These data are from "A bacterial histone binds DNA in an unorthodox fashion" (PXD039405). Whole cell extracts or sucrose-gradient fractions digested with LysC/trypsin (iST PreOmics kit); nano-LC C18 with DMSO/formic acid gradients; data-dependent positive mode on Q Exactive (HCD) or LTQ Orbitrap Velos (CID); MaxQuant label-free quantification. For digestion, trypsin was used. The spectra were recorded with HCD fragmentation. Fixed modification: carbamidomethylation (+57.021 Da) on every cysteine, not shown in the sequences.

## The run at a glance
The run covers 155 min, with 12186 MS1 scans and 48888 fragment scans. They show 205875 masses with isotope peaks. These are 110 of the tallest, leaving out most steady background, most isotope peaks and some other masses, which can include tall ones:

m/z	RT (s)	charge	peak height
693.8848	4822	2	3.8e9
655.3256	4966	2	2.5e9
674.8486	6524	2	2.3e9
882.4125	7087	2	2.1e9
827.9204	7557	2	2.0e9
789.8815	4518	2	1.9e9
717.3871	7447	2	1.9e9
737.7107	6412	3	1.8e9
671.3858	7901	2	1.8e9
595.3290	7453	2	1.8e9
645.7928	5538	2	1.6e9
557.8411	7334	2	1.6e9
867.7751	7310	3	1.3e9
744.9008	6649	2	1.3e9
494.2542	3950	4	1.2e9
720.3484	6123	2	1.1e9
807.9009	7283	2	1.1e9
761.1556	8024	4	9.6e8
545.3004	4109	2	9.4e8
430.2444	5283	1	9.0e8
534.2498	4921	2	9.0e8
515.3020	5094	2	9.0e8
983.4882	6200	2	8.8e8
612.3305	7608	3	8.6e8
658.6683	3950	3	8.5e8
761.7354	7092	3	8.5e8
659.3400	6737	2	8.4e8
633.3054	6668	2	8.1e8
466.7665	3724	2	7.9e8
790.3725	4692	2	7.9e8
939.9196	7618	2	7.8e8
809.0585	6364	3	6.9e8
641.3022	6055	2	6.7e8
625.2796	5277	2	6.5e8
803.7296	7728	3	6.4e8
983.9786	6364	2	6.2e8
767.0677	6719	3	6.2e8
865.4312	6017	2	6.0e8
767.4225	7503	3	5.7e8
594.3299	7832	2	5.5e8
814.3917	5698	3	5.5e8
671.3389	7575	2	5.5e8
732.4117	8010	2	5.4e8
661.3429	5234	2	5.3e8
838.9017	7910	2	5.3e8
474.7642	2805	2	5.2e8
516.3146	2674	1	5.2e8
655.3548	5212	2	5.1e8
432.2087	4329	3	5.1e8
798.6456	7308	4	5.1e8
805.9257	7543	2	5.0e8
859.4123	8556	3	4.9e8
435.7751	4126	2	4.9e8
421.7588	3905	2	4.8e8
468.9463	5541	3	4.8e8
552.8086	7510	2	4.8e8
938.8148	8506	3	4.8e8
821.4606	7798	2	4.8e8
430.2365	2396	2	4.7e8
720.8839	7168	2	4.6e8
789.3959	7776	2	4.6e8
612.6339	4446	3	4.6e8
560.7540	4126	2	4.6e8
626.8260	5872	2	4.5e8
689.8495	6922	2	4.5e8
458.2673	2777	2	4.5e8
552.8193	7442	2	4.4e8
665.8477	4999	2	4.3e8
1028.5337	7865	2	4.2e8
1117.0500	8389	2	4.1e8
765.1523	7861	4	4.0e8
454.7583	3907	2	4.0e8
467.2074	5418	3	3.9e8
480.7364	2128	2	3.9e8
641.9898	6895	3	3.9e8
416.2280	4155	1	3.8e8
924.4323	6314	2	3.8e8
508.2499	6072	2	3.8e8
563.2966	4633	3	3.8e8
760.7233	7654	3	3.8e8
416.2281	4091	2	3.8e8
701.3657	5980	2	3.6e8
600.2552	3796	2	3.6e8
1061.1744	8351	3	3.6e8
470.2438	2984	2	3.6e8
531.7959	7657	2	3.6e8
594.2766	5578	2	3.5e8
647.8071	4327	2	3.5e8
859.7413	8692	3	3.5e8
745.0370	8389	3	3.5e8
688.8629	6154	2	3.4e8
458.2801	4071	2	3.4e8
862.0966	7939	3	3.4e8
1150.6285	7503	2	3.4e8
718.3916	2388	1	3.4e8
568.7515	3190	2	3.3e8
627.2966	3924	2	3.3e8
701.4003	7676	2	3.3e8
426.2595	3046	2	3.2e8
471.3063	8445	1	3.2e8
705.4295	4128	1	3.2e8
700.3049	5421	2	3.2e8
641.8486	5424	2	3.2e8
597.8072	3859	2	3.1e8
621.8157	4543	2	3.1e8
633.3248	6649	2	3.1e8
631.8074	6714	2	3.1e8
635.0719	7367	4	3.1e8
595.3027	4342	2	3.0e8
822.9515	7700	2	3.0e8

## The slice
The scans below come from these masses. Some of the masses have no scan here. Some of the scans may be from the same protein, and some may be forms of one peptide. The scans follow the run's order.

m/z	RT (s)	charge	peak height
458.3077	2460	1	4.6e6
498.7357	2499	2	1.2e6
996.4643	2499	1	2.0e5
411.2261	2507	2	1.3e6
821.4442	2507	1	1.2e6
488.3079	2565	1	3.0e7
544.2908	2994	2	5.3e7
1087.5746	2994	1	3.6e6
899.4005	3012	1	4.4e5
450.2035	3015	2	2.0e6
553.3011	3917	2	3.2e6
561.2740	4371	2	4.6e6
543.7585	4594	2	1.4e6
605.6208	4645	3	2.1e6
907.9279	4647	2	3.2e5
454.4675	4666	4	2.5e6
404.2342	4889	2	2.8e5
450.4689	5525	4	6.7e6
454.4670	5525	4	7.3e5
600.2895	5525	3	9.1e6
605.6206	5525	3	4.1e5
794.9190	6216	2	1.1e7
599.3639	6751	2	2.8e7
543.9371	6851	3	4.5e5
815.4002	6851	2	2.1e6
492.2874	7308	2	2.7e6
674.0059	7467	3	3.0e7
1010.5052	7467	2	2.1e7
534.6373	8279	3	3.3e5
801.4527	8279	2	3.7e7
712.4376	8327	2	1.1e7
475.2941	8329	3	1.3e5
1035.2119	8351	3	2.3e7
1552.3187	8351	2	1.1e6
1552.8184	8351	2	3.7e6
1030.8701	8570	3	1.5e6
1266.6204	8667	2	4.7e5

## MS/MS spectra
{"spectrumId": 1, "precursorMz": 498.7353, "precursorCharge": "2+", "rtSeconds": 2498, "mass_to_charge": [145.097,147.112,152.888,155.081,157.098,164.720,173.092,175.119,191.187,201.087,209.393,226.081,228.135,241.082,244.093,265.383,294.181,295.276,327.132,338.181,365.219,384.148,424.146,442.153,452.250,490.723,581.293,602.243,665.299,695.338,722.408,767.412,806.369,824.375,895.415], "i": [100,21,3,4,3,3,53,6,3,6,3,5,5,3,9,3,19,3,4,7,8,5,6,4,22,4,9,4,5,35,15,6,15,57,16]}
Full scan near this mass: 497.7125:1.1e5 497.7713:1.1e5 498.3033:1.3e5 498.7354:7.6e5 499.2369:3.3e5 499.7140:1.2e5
Best match: TAENESAFK, probability 0.99
From: Putative DNA alkylation repair enzyme (Bd1342, Q6MNB7)
Peak assignments:
a(2) 145.097
y(1) 147.112
b(2)-18 155.081
b(2) 173.092
AE internal 201.087
EN-18 internal 226.081
EN internal 244.093
y(2) 294.181
y(3) 365.219
y(4) 452.250
y(5) 581.293
y(6) 695.338
y(7)-18 806.369
y(7) 824.375
y(8) 895.415

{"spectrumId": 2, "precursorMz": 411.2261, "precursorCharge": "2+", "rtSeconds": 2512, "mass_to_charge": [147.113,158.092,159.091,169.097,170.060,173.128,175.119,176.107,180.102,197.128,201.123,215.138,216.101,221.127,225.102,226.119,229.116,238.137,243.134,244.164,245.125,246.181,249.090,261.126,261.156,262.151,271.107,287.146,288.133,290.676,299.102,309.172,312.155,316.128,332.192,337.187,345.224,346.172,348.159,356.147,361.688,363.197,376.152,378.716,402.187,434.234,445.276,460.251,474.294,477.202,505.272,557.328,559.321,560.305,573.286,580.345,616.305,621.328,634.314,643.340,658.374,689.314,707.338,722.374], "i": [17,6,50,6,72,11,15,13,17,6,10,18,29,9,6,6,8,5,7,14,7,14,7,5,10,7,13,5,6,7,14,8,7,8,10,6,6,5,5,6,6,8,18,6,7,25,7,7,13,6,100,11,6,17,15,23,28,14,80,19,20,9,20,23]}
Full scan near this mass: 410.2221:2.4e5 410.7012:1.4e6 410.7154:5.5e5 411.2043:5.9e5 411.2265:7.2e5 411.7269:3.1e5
Best match: VTM[Oxidation]VEVK, probability 0.90
From: Band 7 protein (Bd2304, Q6MKS9)
Peak assignments:
y(1) 147.113
a(2) 173.128
b(2) 201.123
y(2) 246.181
b(3) 348.159
y(6)^2+ 361.688
y(4) 474.294
y(5)-64 557.328
y(5) 621.328
y(6)-64 658.374
y(6) 722.374
Looks chimeric with: WEAATSR, 2+, precursor 410.70. Ions: y(1) 175.119, y(2) 262.151, b(2) 316.128, y(3) 363.197, y(4) 434.234, y(5) 505.272, y(6) 634.314

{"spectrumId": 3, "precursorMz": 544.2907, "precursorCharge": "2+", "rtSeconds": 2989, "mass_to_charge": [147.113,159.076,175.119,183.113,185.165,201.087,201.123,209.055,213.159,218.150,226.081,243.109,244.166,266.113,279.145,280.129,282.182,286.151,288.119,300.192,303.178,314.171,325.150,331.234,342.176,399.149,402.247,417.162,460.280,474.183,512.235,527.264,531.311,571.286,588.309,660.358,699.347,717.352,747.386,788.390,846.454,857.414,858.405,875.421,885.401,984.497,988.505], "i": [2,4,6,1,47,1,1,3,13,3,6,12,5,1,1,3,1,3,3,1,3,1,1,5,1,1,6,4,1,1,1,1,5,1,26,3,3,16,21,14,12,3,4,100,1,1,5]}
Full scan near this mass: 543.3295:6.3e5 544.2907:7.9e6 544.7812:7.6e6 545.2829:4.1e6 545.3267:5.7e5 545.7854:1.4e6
Best match: VISAEGEVQR, probability 0.99
From: Band 7 protein (Bd2304, Q6MKS9)
Peak assignments:
SA internal 159.076
y(1) 175.119
IS-18 internal 183.113
a(2) 185.165
AE internal 201.087
IS internal 201.123
b(2) 213.159
b(3)-18 282.182
y(2)-17 286.151
SAE internal 288.119
b(3) 300.192
y(2) 303.178
y(3) 402.247
y(5)-17 571.286
y(5) 588.309
y(6)-18 699.347
y(6) 717.352
y(7) 788.390
y(8)-18 857.414
y(8) 875.421
y(9) 988.505
Looks chimeric with: NQVSEAELAK, 2+, precursor 544.78. Ions: y(1) 147.113, y(2) 218.150, b(2) 243.109, y(3) 331.234, b(3) 342.176, y(4) 460.280, y(5) 531.311, y(6) 660.358, y(7) 747.386, y(8) 846.454

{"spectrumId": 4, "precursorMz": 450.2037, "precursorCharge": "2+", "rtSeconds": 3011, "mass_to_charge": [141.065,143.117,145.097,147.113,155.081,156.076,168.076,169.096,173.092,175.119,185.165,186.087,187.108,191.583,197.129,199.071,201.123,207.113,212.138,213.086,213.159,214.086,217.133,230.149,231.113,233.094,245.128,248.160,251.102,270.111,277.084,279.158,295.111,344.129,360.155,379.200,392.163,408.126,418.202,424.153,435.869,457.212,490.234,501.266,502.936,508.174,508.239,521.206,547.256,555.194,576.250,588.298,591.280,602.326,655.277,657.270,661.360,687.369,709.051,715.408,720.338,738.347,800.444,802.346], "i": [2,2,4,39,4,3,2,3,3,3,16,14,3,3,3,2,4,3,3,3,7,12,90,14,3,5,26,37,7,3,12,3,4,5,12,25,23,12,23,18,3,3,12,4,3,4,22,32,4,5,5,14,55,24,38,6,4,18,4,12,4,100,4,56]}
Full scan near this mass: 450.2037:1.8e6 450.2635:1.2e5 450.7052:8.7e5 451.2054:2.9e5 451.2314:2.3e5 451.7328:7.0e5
Best match: PFM[Oxidation]EMTK, probability 0.99
From: Band 7 protein (Bd2304, Q6MKS9)
Peak assignments:
y(1) 147.113
a(2) 217.133
y(2)-18 230.149
MT internal 233.094
b(2) 245.128
y(2) 248.160
M[Oxidation]E internal 277.084
FM[Oxidation] internal 295.111
y(3) 379.200
b(3) 392.163
M[Oxidation]EM internal 408.126
precursor-64^2+ 418.202
FM[Oxidation]E internal 424.153
y(4)-18 490.234
y(4) 508.239
b(4) 521.206
FM[Oxidation]EM internal 555.194
y(5)-64 591.280
y(5) 655.277
y(6)-64 738.347
y(6) 802.346

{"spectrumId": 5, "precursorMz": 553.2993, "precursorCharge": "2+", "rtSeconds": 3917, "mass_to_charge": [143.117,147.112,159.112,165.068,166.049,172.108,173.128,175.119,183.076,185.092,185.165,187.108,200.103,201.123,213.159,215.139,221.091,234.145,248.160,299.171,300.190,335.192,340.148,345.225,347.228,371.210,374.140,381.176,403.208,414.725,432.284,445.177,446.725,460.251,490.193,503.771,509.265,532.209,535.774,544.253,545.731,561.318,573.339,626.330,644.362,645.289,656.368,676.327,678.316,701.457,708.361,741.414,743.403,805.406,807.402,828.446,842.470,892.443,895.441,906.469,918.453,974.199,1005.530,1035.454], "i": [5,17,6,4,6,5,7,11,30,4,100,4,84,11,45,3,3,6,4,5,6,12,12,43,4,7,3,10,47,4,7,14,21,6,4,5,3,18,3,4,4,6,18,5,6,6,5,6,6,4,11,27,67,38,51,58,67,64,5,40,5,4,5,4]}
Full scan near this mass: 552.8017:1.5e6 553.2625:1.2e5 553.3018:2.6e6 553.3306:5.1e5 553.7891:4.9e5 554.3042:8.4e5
Best match: VISPM[Oxidation]EAITK with an M+1 precursor, probability 0.90
From: Band 7 protein (Bd2304, Q6MKS9)
Peak assignments:
y(1) 147.112
a(2) 185.165
b(2) 213.159
y(2) 248.160
b(3) 300.190
y(7)-64^2+ 371.210
y(7)^2+ 403.208
y(8)-64^2+ 414.725
y(4) 432.284
PM[Oxidation]EA internal 445.177
y(8)^2+ 446.725
y(5) 561.318
y(6)-64 644.362
y(6) 708.361
y(7)-64 741.414
y(7) 805.406
y(8)-64 828.446
y(8) 892.443
y(9) 1005.530

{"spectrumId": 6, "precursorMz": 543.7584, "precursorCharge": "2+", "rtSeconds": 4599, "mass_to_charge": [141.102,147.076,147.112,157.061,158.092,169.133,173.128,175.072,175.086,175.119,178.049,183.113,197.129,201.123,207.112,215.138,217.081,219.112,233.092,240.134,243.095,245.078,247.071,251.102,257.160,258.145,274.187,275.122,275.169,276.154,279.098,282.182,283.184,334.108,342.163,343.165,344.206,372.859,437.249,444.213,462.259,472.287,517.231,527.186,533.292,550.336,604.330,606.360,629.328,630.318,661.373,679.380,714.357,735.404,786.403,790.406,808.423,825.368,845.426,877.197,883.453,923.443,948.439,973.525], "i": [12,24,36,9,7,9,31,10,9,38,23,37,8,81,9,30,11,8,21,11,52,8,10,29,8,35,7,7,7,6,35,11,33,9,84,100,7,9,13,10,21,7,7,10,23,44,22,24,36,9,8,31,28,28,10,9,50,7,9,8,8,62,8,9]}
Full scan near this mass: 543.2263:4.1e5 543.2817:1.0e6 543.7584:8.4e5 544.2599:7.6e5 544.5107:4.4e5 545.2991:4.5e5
Best match: YDEELYVR, probability 0.99
From: Putative DNA alkylation repair enzyme (Bd1342, Q6MNB7)
Peak assignments:
y(1)-17 158.092
y(1) 175.119
a(2) 251.102
y(2)-17 257.160
y(2) 274.187
b(2) 279.098
y(3) 437.249
y(4) 550.336
y(5)-18 661.373
y(5) 679.380
y(6)-18 790.406
y(6) 808.423
y(7) 923.443

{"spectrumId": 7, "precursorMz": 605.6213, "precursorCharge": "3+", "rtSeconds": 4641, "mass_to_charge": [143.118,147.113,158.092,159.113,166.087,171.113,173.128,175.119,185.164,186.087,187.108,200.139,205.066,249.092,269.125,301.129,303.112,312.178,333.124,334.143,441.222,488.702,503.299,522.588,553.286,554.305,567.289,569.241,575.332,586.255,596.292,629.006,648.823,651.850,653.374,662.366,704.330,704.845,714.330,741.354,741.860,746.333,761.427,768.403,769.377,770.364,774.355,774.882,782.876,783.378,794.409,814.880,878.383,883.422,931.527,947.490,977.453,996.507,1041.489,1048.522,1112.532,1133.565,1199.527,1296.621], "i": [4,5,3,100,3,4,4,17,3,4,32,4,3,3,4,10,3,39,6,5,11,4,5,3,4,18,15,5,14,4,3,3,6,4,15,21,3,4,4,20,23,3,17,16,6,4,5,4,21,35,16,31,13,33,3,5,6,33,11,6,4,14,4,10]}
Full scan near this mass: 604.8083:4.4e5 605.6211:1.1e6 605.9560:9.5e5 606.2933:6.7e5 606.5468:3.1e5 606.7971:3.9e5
Best match: SVM[Oxidation]GQYHLDDVLEHR, probability 0.99
From: Band 7 protein (Bd2304, Q6MKS9)
Peak assignments:
y(1)-17 158.092
a(2) 159.113
y(1) 175.119
GQ internal 186.087
b(2) 187.108
M[Oxidation]G internal 205.066
YH internal 301.129
y(2) 312.178
M[Oxidation]GQ internal 333.124
b(3) 334.143
y(3) 441.222
y(4) 554.305
y(9)^2+ 567.289
y(10)^2+ 648.823
y(5) 653.374
y(11)-17^2+ 704.330
y(12)^2+ 741.354
y(12)^2+ 13C 741.860
y(6) 768.403
y(13)-64^2+ 782.876
y(13)-64^2+ 13C 783.378
y(13)^2+ 814.880
y(7) 883.422
y(8) 996.507
y(9) 1133.565
y(10) 1296.621

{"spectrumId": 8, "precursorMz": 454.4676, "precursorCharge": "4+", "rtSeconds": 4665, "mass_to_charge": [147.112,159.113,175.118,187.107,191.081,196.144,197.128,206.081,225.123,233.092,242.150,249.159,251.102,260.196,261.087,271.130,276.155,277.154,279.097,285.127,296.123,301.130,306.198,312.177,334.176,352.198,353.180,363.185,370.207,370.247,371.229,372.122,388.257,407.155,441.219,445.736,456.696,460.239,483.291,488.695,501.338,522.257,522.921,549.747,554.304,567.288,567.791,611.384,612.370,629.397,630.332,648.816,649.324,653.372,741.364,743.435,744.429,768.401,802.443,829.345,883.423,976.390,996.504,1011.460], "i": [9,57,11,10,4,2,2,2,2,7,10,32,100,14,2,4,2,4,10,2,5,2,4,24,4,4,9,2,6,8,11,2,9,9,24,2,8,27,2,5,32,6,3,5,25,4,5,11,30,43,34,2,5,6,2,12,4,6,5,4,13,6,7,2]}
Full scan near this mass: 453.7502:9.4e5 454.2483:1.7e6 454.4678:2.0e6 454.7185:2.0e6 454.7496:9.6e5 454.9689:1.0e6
The same neutral mass as scan 7, at another charge and at about the same time. Shared peaks include that scan's y(4), y(5), y(6), y(7), y(8), y(9)^2+, y(10)^2+ and y(12)^2+.
Best match: SVM[Oxidation]GQYHLDDVLEHR, probability 0.99
From: Band 7 protein (Bd2304, Q6MKS9)
Peak assignments:
a(2) 159.113
y(1) 175.118
b(2) 187.107
y(2) 312.177
y(3) 441.219
y(4) 554.304
y(9)^2+ 567.288
y(9)^2+ 13C 567.791
y(10)^2+ 648.816
y(5) 653.372
y(12)^2+ 741.364
y(6) 768.401
y(7) 883.423
y(8) 996.504
Looks chimeric with: DYQIQIK, 2+, precursor 454.25. Ions: y(1) 147.112, y(2) 260.196, b(2) 279.097, y(3) 388.257, b(3) 407.155, y(4) 501.338, y(5) 629.397

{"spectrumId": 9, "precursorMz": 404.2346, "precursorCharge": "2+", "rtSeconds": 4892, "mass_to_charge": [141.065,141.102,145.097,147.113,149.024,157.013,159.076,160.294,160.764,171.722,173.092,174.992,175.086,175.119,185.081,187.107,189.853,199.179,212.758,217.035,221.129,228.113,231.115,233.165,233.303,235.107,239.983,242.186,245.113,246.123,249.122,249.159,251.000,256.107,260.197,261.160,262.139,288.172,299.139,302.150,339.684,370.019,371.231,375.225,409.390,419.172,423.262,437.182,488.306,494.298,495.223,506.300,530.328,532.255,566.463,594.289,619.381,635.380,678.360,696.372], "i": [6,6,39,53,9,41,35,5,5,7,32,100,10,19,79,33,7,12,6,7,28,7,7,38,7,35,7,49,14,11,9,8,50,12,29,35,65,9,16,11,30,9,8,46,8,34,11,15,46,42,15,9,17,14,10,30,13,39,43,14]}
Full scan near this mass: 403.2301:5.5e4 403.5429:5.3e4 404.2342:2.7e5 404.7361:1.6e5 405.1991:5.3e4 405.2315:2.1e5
Best match: ATFLLKD, probability 0.65
From: Putative DNA alkylation repair enzyme (Bd1342, Q6MNB7), if the peptide is right
Peak assignments:
a(2) 145.097
b(2) 173.092
y(2)-17 245.113
y(2) 262.139
b(3)-18 302.150
y(3) 375.225
y(4) 488.306
y(5) 635.380

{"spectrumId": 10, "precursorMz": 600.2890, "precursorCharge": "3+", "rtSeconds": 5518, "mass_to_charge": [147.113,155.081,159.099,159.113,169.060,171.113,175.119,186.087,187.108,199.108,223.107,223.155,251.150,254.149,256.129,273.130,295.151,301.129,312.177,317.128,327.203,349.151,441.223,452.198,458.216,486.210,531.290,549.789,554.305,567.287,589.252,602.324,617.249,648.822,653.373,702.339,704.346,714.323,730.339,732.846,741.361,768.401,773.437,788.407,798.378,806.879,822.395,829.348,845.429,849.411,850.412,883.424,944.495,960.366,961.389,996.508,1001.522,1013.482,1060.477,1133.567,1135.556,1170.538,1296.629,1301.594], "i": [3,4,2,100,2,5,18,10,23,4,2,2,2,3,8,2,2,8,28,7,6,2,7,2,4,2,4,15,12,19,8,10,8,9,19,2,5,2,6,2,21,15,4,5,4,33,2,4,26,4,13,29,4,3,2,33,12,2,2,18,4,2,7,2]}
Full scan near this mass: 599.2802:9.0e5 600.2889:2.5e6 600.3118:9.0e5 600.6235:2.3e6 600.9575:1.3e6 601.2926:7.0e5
Against scan 8, the neutral mass is about 16.00 Da lighter. Recurring here: scan 8's y(4), y(5), y(6), y(7), y(8), y(9)^2+, y(10)^2+ and y(12)^2+.
Best match: SVMGQYHLDDVLEHR, probability 0.99
From: Band 7 protein (Bd2304, Q6MKS9)
Peak assignments:
a(2) 159.113
y(1) 175.119
GQ internal 186.087
b(2) 187.108
HL-28 internal 223.155
HL internal 251.150
y(2)-17 295.151
YH internal 301.129
y(2) 312.177
MGQ internal 317.128
GQY internal 349.151
y(3) 441.223
GQYH internal 486.210
y(4) 554.305
y(9)^2+ 567.287
y(10)^2+ 648.822
y(5) 653.373
y(12)-17^2+ 732.846
y(12)^2+ 741.361
y(6) 768.401
y(13)^2+ 806.879
y(7) 883.424
y(8) 996.508
y(9) 1133.567
y(10) 1296.629
Looks chimeric with: TPGVGWAAGIDR, 2+, precursor 600.31. Ions: b(2) 199.108, b(3) 256.129, y(5) 531.290, y(6) 602.324, y(7) 788.407, y(8) 845.429, y(9) 944.495

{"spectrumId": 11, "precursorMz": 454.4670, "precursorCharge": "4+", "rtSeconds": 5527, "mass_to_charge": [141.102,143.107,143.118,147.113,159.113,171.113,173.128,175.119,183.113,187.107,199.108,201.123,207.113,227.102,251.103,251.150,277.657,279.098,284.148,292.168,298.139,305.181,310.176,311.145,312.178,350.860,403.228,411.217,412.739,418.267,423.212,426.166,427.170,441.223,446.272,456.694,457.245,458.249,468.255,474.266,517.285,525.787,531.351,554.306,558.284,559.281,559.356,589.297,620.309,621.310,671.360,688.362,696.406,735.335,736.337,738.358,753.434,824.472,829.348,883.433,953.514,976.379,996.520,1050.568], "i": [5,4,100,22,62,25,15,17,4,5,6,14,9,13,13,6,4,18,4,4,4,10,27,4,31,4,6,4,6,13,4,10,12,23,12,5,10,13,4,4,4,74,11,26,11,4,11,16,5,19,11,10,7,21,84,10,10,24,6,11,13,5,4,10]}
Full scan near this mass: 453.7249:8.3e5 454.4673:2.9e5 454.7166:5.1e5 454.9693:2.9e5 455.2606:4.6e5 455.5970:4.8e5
The same precursor as scan 8, but 14 min later. Shared peaks include scan 8's b(2), y(1), y(2), y(3), y(4), y(7) and y(8).
Best match: SVM[Oxidation]GQYHLDDVLEHR, probability 0.99
From: Band 7 protein (Bd2304, Q6MKS9)
Peak assignments:
a(2) 159.113
y(1) 175.119
b(2) 187.107
y(4)^2+ 277.657
y(2) 312.178
y(3)-18 423.212
y(3) 441.223
y(4) 554.306
y(9)-18^2+ 558.284
y(7) 883.433
y(8) 996.520
Looks chimeric with: LSLPEAGHLTGLR, 3+, precursor 455.26. Ions: b(2) 201.123, y(4) 446.272, y(5) 559.356, y(8) 824.472, y(9) 953.514, y(10) 1050.568

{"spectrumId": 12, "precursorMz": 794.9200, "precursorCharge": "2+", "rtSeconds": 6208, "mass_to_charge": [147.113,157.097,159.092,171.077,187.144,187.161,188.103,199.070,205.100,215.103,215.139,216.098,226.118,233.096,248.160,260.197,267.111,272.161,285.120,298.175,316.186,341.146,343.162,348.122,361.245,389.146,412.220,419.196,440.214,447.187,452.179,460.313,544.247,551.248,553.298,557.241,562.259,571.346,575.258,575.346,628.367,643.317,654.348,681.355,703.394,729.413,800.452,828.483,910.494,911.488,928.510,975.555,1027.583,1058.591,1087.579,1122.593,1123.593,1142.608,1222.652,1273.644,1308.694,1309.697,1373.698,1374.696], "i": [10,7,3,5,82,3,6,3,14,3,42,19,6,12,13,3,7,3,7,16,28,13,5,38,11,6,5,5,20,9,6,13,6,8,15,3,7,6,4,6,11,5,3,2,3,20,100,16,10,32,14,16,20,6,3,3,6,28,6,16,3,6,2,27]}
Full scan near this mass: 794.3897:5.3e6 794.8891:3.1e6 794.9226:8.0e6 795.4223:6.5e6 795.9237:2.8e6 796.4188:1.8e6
Best match: TITMDVQPQDVITK, probability 0.99
From: Band 7 protein (Bd2304, Q6MKS9)
Peak assignments:
y(1) 147.113
a(2) 187.144
TM-28 internal 205.100
DV internal 215.103
b(2) 215.139
QP internal 226.118
TM internal 233.096
y(2) 248.160
b(3)-18 298.175
b(3) 316.186
PQD internal 341.146
DVQ internal 343.162
TMD internal 348.122
y(3) 361.245
DVQP internal 440.214
y(4) 460.313
b(5)-18 544.247
PQDVI internal 553.298
b(5) 562.259
y(5) 575.346
b(6)-18 643.317
PQDVIT internal 654.348
y(6) 703.394
y(7) 800.452
y(8)-18 910.494
y(8)-17 911.488
y(8) 928.510
y(9) 1027.583
y(10) 1142.608
y(11) 1273.644
y(12) 1374.696

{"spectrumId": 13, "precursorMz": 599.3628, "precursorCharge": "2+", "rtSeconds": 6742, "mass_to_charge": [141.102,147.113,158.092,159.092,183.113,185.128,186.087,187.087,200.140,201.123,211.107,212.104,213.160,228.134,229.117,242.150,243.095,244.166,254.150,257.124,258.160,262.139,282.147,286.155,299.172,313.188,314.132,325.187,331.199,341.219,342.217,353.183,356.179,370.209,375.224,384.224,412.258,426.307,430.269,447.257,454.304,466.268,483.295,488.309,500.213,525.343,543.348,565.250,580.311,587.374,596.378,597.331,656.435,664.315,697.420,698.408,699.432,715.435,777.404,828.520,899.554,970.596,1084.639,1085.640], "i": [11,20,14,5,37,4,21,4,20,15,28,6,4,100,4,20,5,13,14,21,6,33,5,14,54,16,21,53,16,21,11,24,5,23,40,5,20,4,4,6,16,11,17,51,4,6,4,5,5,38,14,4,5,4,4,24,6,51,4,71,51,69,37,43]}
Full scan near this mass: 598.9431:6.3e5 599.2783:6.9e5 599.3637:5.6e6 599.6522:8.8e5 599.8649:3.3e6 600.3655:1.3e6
Best match: INAALQVILDK, probability 0.99
From: Band 7 protein (Bd2304, Q6MKS9)
Peak assignments:
y(1) 147.113
NA-28 internal 158.092
AL internal 185.128
NA internal 186.087
a(2) 200.140
LD-28 internal 201.123
b(2)-17 211.107
VI internal 213.160
b(2) 228.134
LD internal 229.117
LQ internal 242.150
NAA internal 257.124
y(2) 262.139
b(3)-17 282.147
b(3) 299.172
ALQ internal 313.188
LQV internal 341.219
a(4) 342.217
b(4)-17 353.183
b(4) 370.209
y(3) 375.224
AALQ internal 384.224
ALQV internal 412.258
LQVI internal 454.304
b(5)-17 466.268
b(5) 483.295
y(4) 488.309
y(5) 587.374
y(6)-18 697.420
y(6)-17 698.408
y(6) 715.435
y(7) 828.520
y(8) 899.554
y(9) 970.596
y(10) 1084.639
y(10) 13C 1085.640

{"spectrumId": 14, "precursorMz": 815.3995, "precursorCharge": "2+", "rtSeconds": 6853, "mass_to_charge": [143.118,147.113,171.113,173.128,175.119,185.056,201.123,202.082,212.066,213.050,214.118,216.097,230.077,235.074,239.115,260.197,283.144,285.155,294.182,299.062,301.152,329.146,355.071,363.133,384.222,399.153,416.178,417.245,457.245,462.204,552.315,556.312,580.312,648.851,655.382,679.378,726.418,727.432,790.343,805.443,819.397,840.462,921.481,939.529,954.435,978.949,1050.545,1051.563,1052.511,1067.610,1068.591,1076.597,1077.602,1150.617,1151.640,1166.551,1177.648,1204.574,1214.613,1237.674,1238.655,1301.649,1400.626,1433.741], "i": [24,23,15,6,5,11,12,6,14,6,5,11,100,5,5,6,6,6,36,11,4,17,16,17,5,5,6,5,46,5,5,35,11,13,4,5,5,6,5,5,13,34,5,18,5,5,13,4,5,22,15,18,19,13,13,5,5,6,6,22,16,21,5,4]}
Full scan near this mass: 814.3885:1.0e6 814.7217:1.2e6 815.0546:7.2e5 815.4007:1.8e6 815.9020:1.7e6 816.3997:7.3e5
Best match: DNVSM[Oxidation]QVNAVVYFK, probability 0.99
From: Band 7 protein (Bd2304, Q6MKS9)
Peak assignments:
AV-28 internal 143.118
y(1) 147.113
AV internal 171.113
a(2) 202.082
b(2)-18 212.066
b(2)-17 213.050
NV internal 214.118
b(2) 230.077
SM[Oxidation] internal 235.074
VNA internal 285.155
y(2) 294.182
a(3) 301.152
b(3) 329.146
SM[Oxidation]Q internal 363.133
VNAV internal 384.222
b(4)-17 399.153
b(4) 416.178
y(3) 457.245
VSM[Oxidation]Q internal 462.204
y(4) 556.312
y(5) 655.382
y(6) 726.418
b(7) 790.343
y(7) 840.462
y(8) 939.529
y(11) 1301.649

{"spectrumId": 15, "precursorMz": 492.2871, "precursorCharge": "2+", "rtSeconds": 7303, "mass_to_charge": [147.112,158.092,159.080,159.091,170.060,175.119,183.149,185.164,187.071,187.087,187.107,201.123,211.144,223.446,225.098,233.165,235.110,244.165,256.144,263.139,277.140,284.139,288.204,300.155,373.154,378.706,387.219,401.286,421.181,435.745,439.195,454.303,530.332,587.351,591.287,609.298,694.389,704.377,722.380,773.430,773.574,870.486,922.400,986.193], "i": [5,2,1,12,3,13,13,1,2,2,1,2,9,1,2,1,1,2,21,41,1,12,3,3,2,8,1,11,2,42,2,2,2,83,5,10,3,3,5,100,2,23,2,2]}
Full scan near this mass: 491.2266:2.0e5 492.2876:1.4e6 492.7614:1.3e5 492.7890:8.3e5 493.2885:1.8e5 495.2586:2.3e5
Best match: LPWGELLR, probability 0.99
From: Putative DNA alkylation repair enzyme (Bd1342, Q6MNB7)
Peak assignments:
y(1)-17 158.092
immonium W 159.091
y(1) 175.119
a(2) 183.149
GE internal 187.071
b(2) 211.144
PW-28 internal 256.144
PW internal 284.139
y(2) 288.204
GEL internal 300.155
y(6)-17^2+ 378.706
y(6)^2+ 387.219
y(3) 401.286
y(7)^2+ 435.745
y(4) 530.332
y(5) 587.351
y(6) 773.430
y(7) 870.486

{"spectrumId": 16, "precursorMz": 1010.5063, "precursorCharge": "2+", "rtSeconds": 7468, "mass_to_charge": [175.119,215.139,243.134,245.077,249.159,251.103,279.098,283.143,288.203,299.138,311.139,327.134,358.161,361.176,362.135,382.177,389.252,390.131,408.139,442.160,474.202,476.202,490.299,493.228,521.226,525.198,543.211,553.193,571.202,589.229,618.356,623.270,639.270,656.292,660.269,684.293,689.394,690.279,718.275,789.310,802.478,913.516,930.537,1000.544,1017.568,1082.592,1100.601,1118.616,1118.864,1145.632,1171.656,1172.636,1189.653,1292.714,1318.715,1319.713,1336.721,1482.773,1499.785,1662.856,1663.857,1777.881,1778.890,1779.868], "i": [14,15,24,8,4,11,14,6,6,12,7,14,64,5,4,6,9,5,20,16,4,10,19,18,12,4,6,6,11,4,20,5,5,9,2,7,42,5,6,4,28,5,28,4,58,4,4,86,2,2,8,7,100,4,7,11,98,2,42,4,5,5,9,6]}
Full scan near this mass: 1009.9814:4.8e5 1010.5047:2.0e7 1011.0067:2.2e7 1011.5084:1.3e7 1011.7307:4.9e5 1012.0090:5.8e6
Best match: IEDYYFATSQLAQTTLR, probability 0.99
From: Band 7 protein (Bd2304, Q6MKS9)
Peak assignments:
y(1) 175.119
a(2) 215.139
b(2) 243.134
ED internal 245.077
DY-28 internal 251.103
DY internal 279.098
YF-28 internal 283.143
y(2) 288.203
YY-28 internal 299.138
YF internal 311.139
YY internal 327.134
b(3) 358.161
YFA internal 382.177
y(3) 389.252
EDY-18 internal 390.131
EDY internal 408.139
DYY internal 442.160
YYF internal 474.202
y(4) 490.299
a(4) 493.228
b(4) 521.226
EDYY internal 571.202
DYYF internal 589.229
y(5) 618.356
a(5) 656.292
b(5) 684.293
y(6) 689.394
y(7) 802.478
y(8)-17 913.516
y(8) 930.537
y(9)-17 1000.544
y(9) 1017.568
y(10)-18 1100.601
y(10) 1118.616
y(11)-17 1172.636
y(11) 1189.653
y(12)-18 1318.715
y(12) 1336.721
y(13) 1499.785
y(14) 1662.856
y(14) 13C 1663.857
y(15) 1777.881
y(15) 13C 1778.890

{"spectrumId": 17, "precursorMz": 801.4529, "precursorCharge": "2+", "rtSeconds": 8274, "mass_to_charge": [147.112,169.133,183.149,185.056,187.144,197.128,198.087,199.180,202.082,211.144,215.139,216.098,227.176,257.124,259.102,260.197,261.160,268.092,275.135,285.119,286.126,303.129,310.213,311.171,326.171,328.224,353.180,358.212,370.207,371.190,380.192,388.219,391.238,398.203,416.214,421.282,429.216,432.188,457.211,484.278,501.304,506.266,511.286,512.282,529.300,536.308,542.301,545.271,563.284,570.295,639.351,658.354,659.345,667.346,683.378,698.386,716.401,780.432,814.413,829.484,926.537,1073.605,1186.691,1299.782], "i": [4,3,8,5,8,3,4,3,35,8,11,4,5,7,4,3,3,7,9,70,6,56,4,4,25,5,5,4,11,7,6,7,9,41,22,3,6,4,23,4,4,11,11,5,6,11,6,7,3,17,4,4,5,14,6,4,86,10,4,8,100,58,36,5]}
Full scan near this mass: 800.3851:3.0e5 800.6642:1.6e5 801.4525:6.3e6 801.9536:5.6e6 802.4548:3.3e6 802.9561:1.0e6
Best match: SNTILFPLPLDMIK, probability 0.99
From: Band 7 protein (Bd2304, Q6MKS9)
Peak assignments:
y(1) 147.112
PL-28 internal 183.149
b(2)-17 185.056
TI-28 internal 187.144
TI-18 internal 197.128
NT-18 internal 198.087
IL-28 internal 199.180
b(2) 202.082
PL internal 211.144
TI internal 215.139
NT internal 216.098
IL internal 227.176
y(2) 260.197
LF internal 261.160
a(3) 275.135
b(3)-18 285.119
b(3) 303.129
TIL-18 internal 310.213
PLD internal 326.171
TIL internal 328.224
LFP internal 358.212
a(4) 388.219
y(3) 391.238
b(4)-18 398.203
b(4) 416.214
PLPL internal 421.282
PLDM internal 457.211
a(5) 501.304
y(4) 506.266
b(5)-18 511.286
b(5) 529.300
PLPLD internal 536.308
PLDMI internal 570.295
b(6)-18 658.354
b(6)-17 659.345
PLPLDM internal 667.346
y(6)-18 698.386
y(6) 716.401
y(7) 829.484
y(8) 926.537
y(9) 1073.605
y(10) 1186.691
y(11) 1299.782

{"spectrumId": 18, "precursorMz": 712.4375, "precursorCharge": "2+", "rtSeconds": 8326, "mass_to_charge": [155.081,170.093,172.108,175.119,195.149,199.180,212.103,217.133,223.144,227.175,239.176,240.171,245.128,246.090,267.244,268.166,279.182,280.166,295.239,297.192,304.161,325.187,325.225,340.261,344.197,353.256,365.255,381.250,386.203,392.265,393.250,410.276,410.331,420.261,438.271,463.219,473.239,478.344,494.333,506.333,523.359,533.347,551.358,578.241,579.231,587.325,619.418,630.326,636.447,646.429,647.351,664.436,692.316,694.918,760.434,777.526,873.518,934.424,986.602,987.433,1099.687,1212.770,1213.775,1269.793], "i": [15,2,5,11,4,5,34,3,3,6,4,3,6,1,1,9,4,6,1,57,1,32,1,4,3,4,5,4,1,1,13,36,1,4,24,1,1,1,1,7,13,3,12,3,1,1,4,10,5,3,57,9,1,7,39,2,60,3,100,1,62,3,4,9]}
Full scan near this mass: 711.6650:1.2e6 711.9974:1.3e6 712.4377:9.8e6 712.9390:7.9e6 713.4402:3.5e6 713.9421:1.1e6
Best match: GPGLILLIPFVER, probability 0.99
From: Band 7 protein (Bd2304, Q6MKS9)
Peak assignments:
b(2) 155.081
y(1) 175.119
LI-28 internal 199.180
b(3) 212.103
PF-28 internal 217.133
LI internal 227.175
PF internal 245.128
PGL internal 268.166
a(4) 297.192
y(2) 304.161
b(4) 325.187
LIL internal 340.261
PFV internal 344.197
PGLI internal 381.250
y(3)-17 386.203
a(5) 410.276
b(5)-18 420.261
b(5) 438.271
PFVE internal 473.239
PGLIL internal 494.333
a(6) 523.359
b(6)-18 533.347
b(6) 551.358
y(5)-17 630.326
a(7) 636.447
b(7)-18 646.429
y(5) 647.351
b(7) 664.436
y(6) 760.434
b(8) 777.526
y(7) 873.518
y(8) 986.602
y(9) 1099.687
y(10) 1212.770
y(10) 13C 1213.775
y(11) 1269.793

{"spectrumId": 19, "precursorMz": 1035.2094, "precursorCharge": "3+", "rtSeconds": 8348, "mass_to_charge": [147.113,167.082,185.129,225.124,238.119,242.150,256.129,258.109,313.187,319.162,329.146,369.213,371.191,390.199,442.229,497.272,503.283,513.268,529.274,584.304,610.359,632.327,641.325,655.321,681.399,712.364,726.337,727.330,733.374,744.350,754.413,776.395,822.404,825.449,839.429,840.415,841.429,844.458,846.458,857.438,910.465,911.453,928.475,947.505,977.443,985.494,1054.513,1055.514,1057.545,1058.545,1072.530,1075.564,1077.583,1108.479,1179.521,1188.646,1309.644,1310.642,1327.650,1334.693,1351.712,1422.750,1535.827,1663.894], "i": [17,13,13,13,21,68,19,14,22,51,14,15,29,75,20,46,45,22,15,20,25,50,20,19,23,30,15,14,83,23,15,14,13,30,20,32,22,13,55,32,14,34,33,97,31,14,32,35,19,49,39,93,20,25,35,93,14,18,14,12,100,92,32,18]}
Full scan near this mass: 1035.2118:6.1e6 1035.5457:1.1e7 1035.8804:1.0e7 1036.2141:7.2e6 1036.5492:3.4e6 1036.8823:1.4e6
Best match: LQEASNTLAGSPSALQLAYLQTLTEIAGDK, probability 0.99
From: Band 7 protein (Bd2304, Q6MKS9)
Peak assignments:
y(1) 147.113
LA internal 185.129
b(2)-17 225.124
PSA-18 internal 238.119
b(2) 242.150
PSA internal 256.129
QE internal 258.109
ALQ internal 313.187
y(3) 319.162
QEA internal 329.146
PSAL internal 369.213
b(3) 371.191
y(4) 390.199
b(4) 442.229
PSALQ internal 497.272
y(5) 503.283
PSALQL internal 610.359
y(6) 632.327
b(7)-18 726.337
b(7)-17 727.330
y(7) 733.374
b(7) 744.350
b(8)-18 839.429
b(8)-17 840.415
y(8) 846.458
b(8) 857.438
b(9)-18 910.465
b(9)-17 911.453
b(9) 928.475
y(9) 947.505
b(10) 985.494
b(11)-18 1054.513
b(11)-18 13C 1055.514
y(10)-18 1057.545
y(10)-17 1058.545
b(11) 1072.530
y(10) 1075.564
y(11) 1188.646
b(14)-18 1309.644
b(14)-18 13C 1310.642
b(14) 1327.650
y(12)-17 1334.693
y(12) 1351.712
y(13) 1422.750
y(14) 1535.827
y(15) 1663.894

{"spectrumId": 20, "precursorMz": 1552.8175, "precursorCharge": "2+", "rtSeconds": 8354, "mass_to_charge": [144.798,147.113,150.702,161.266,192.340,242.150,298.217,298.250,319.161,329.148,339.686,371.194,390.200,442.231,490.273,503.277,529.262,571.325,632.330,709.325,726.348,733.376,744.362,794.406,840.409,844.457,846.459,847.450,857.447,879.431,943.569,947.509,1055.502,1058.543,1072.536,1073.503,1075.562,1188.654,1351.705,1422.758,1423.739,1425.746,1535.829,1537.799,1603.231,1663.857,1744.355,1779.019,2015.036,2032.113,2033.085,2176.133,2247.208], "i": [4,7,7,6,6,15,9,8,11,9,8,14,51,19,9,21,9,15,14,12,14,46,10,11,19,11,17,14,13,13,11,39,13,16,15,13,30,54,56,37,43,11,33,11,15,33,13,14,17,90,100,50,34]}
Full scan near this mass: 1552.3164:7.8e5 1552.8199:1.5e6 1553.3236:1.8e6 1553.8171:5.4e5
Best match: LQEASNTLAGSPSALQLAYLQTLTEIAGDK with an M+1 precursor, probability 0.99
From: Band 7 protein (Bd2304, Q6MKS9)
Peak assignments:
y(1) 147.113
b(2) 242.150
y(3) 319.161
QEA internal 329.148
b(3) 371.194
y(4) 390.200
b(4) 442.231
y(5) 503.277
b(5) 529.262
y(6) 632.330
b(7)-18 726.348
y(7) 733.376
b(7) 744.362
b(8)-17 840.409
y(8) 846.459
b(8) 857.447
y(9) 947.509
b(11)-17 1055.502
y(10)-17 1058.543
b(11) 1072.536
y(10) 1075.562
y(11) 1188.654
y(12) 1351.705
y(13) 1422.758
y(14) 1535.829
y(15) 1663.857
y(19)-17 2015.036
y(19) 2032.113
y(21) 2176.133
y(22) 2247.208

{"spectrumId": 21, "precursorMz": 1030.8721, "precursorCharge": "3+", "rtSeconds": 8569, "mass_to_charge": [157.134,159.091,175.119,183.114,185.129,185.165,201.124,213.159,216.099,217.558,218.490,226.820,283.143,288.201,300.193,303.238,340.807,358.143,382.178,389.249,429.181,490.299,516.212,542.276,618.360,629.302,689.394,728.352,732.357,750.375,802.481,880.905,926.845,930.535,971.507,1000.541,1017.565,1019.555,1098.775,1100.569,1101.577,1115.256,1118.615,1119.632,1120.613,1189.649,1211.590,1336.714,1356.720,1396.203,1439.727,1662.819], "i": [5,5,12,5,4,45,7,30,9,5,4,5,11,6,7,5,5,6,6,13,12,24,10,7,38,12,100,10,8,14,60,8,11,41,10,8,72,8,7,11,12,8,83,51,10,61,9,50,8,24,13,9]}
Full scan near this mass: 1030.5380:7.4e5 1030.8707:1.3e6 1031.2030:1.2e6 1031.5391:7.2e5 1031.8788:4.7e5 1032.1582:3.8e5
Best match: VISPMEAITKIEDYYFATSQLAQTTLR with an M+1 precursor, probability 0.99
From: Band 7 protein (Bd2304, Q6MKS9)
Peak assignments:
AI-28 internal 157.134
y(1) 175.119
IS-18 internal 183.114
AI internal 185.129
a(2) 185.165
IS internal 201.124
b(2) 213.159
SQ internal 216.099
y(2) 288.201
b(3) 300.193
PME internal 358.143
YFA internal 382.178
y(3) 389.249
PMEA internal 429.181
y(4) 490.299
y(5) 618.360
y(6) 689.394
b(7) 728.352
y(7) 802.481
y(8) 930.535
y(9)-17 1000.541
y(9) 1017.565
y(10)-17 1101.577
y(10) 1118.615
y(11) 1189.649
y(12) 1336.714
y(14) 1662.819

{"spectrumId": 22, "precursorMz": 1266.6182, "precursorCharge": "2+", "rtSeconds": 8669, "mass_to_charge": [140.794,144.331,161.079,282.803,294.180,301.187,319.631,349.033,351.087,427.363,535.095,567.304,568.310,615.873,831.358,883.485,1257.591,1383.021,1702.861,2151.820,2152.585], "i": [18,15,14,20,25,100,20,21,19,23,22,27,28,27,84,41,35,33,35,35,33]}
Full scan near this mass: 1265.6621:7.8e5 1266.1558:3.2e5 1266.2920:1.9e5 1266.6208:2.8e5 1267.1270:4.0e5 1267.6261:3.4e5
Best match: not identified

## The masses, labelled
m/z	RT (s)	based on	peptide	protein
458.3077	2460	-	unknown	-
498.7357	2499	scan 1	TAENESAFK	Putative DNA alkylation repair enzyme (Q6MNB7)
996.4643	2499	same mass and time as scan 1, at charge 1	TAENESAFK	Putative DNA alkylation repair enzyme (Q6MNB7)
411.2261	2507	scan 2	VTM[Oxidation]VEVK	Band 7 protein (Q6MKS9)
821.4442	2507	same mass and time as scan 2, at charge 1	VTM[Oxidation]VEVK	Band 7 protein (Q6MKS9)
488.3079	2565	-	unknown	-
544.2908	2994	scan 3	VISAEGEVQR	Band 7 protein (Q6MKS9)
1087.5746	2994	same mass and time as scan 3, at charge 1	VISAEGEVQR	Band 7 protein (Q6MKS9)
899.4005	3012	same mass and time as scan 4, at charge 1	PFM[Oxidation]EMTK	Band 7 protein (Q6MKS9)
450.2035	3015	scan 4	PFM[Oxidation]EMTK	Band 7 protein (Q6MKS9)
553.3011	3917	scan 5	VISPM[Oxidation]EAITK with an M+1 precursor	Band 7 protein (Q6MKS9)
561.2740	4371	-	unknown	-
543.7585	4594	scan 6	YDEELYVR	Putative DNA alkylation repair enzyme (Q6MNB7)
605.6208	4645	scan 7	SVM[Oxidation]GQYHLDDVLEHR	Band 7 protein (Q6MKS9)
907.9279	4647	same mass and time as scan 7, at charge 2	SVM[Oxidation]GQYHLDDVLEHR	Band 7 protein (Q6MKS9)
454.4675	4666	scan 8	SVM[Oxidation]GQYHLDDVLEHR	Band 7 protein (Q6MKS9)
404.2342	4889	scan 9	ATFLLKD (uncertain)	Putative DNA alkylation repair enzyme (Q6MNB7), if the peptide is right
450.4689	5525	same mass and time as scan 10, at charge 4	SVMGQYHLDDVLEHR	Band 7 protein (Q6MKS9)
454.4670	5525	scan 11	SVM[Oxidation]GQYHLDDVLEHR	Band 7 protein (Q6MKS9)
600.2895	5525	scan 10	SVMGQYHLDDVLEHR	Band 7 protein (Q6MKS9)
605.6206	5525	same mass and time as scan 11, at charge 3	SVM[Oxidation]GQYHLDDVLEHR	Band 7 protein (Q6MKS9)
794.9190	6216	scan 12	TITMDVQPQDVITK	Band 7 protein (Q6MKS9)
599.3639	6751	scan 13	INAALQVILDK	Band 7 protein (Q6MKS9)
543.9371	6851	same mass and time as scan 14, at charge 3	DNVSM[Oxidation]QVNAVVYFK	Band 7 protein (Q6MKS9)
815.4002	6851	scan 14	DNVSM[Oxidation]QVNAVVYFK	Band 7 protein (Q6MKS9)
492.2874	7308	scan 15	LPWGELLR	Putative DNA alkylation repair enzyme (Q6MNB7)
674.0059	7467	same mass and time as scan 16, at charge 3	IEDYYFATSQLAQTTLR	Band 7 protein (Q6MKS9)
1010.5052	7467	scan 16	IEDYYFATSQLAQTTLR	Band 7 protein (Q6MKS9)
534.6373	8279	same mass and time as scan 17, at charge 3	SNTILFPLPLDMIK	Band 7 protein (Q6MKS9)
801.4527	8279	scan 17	SNTILFPLPLDMIK	Band 7 protein (Q6MKS9)
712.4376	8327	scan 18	GPGLILLIPFVER	Band 7 protein (Q6MKS9)
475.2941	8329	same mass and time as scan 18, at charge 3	GPGLILLIPFVER	Band 7 protein (Q6MKS9)
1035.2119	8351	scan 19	LQEASNTLAGSPSALQLAYLQTLTEIAGDK	Band 7 protein (Q6MKS9)
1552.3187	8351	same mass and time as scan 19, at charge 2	LQEASNTLAGSPSALQLAYLQTLTEIAGDK	Band 7 protein (Q6MKS9)
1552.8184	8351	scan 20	LQEASNTLAGSPSALQLAYLQTLTEIAGDK with an M+1 precursor	Band 7 protein (Q6MKS9)
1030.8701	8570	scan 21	VISPMEAITKIEDYYFATSQLAQTTLR with an M+1 precursor	Band 7 protein (Q6MKS9)
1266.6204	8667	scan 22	unknown	-

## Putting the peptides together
- Scans 1, 6 and 15: 3 peptides of Putative DNA alkylation repair enzyme (Bd1342, Q6MNB7). These scans cover residues 6-14, 171-178 and 196-203 of its 377 residues. Scan 9 may belong here too.
- Scans 2, 3, 4, 5, 7, 8, 10, 11, 12, 13, 14, 16, 17, 18, 19, 20 and 21: 13 peptides of Band 7 protein (Bd2304, Q6MKS9). These scans cover residues 41-53, 61-130, 133-143, 152-158, 184-193 and 197-247 of its 250 residues.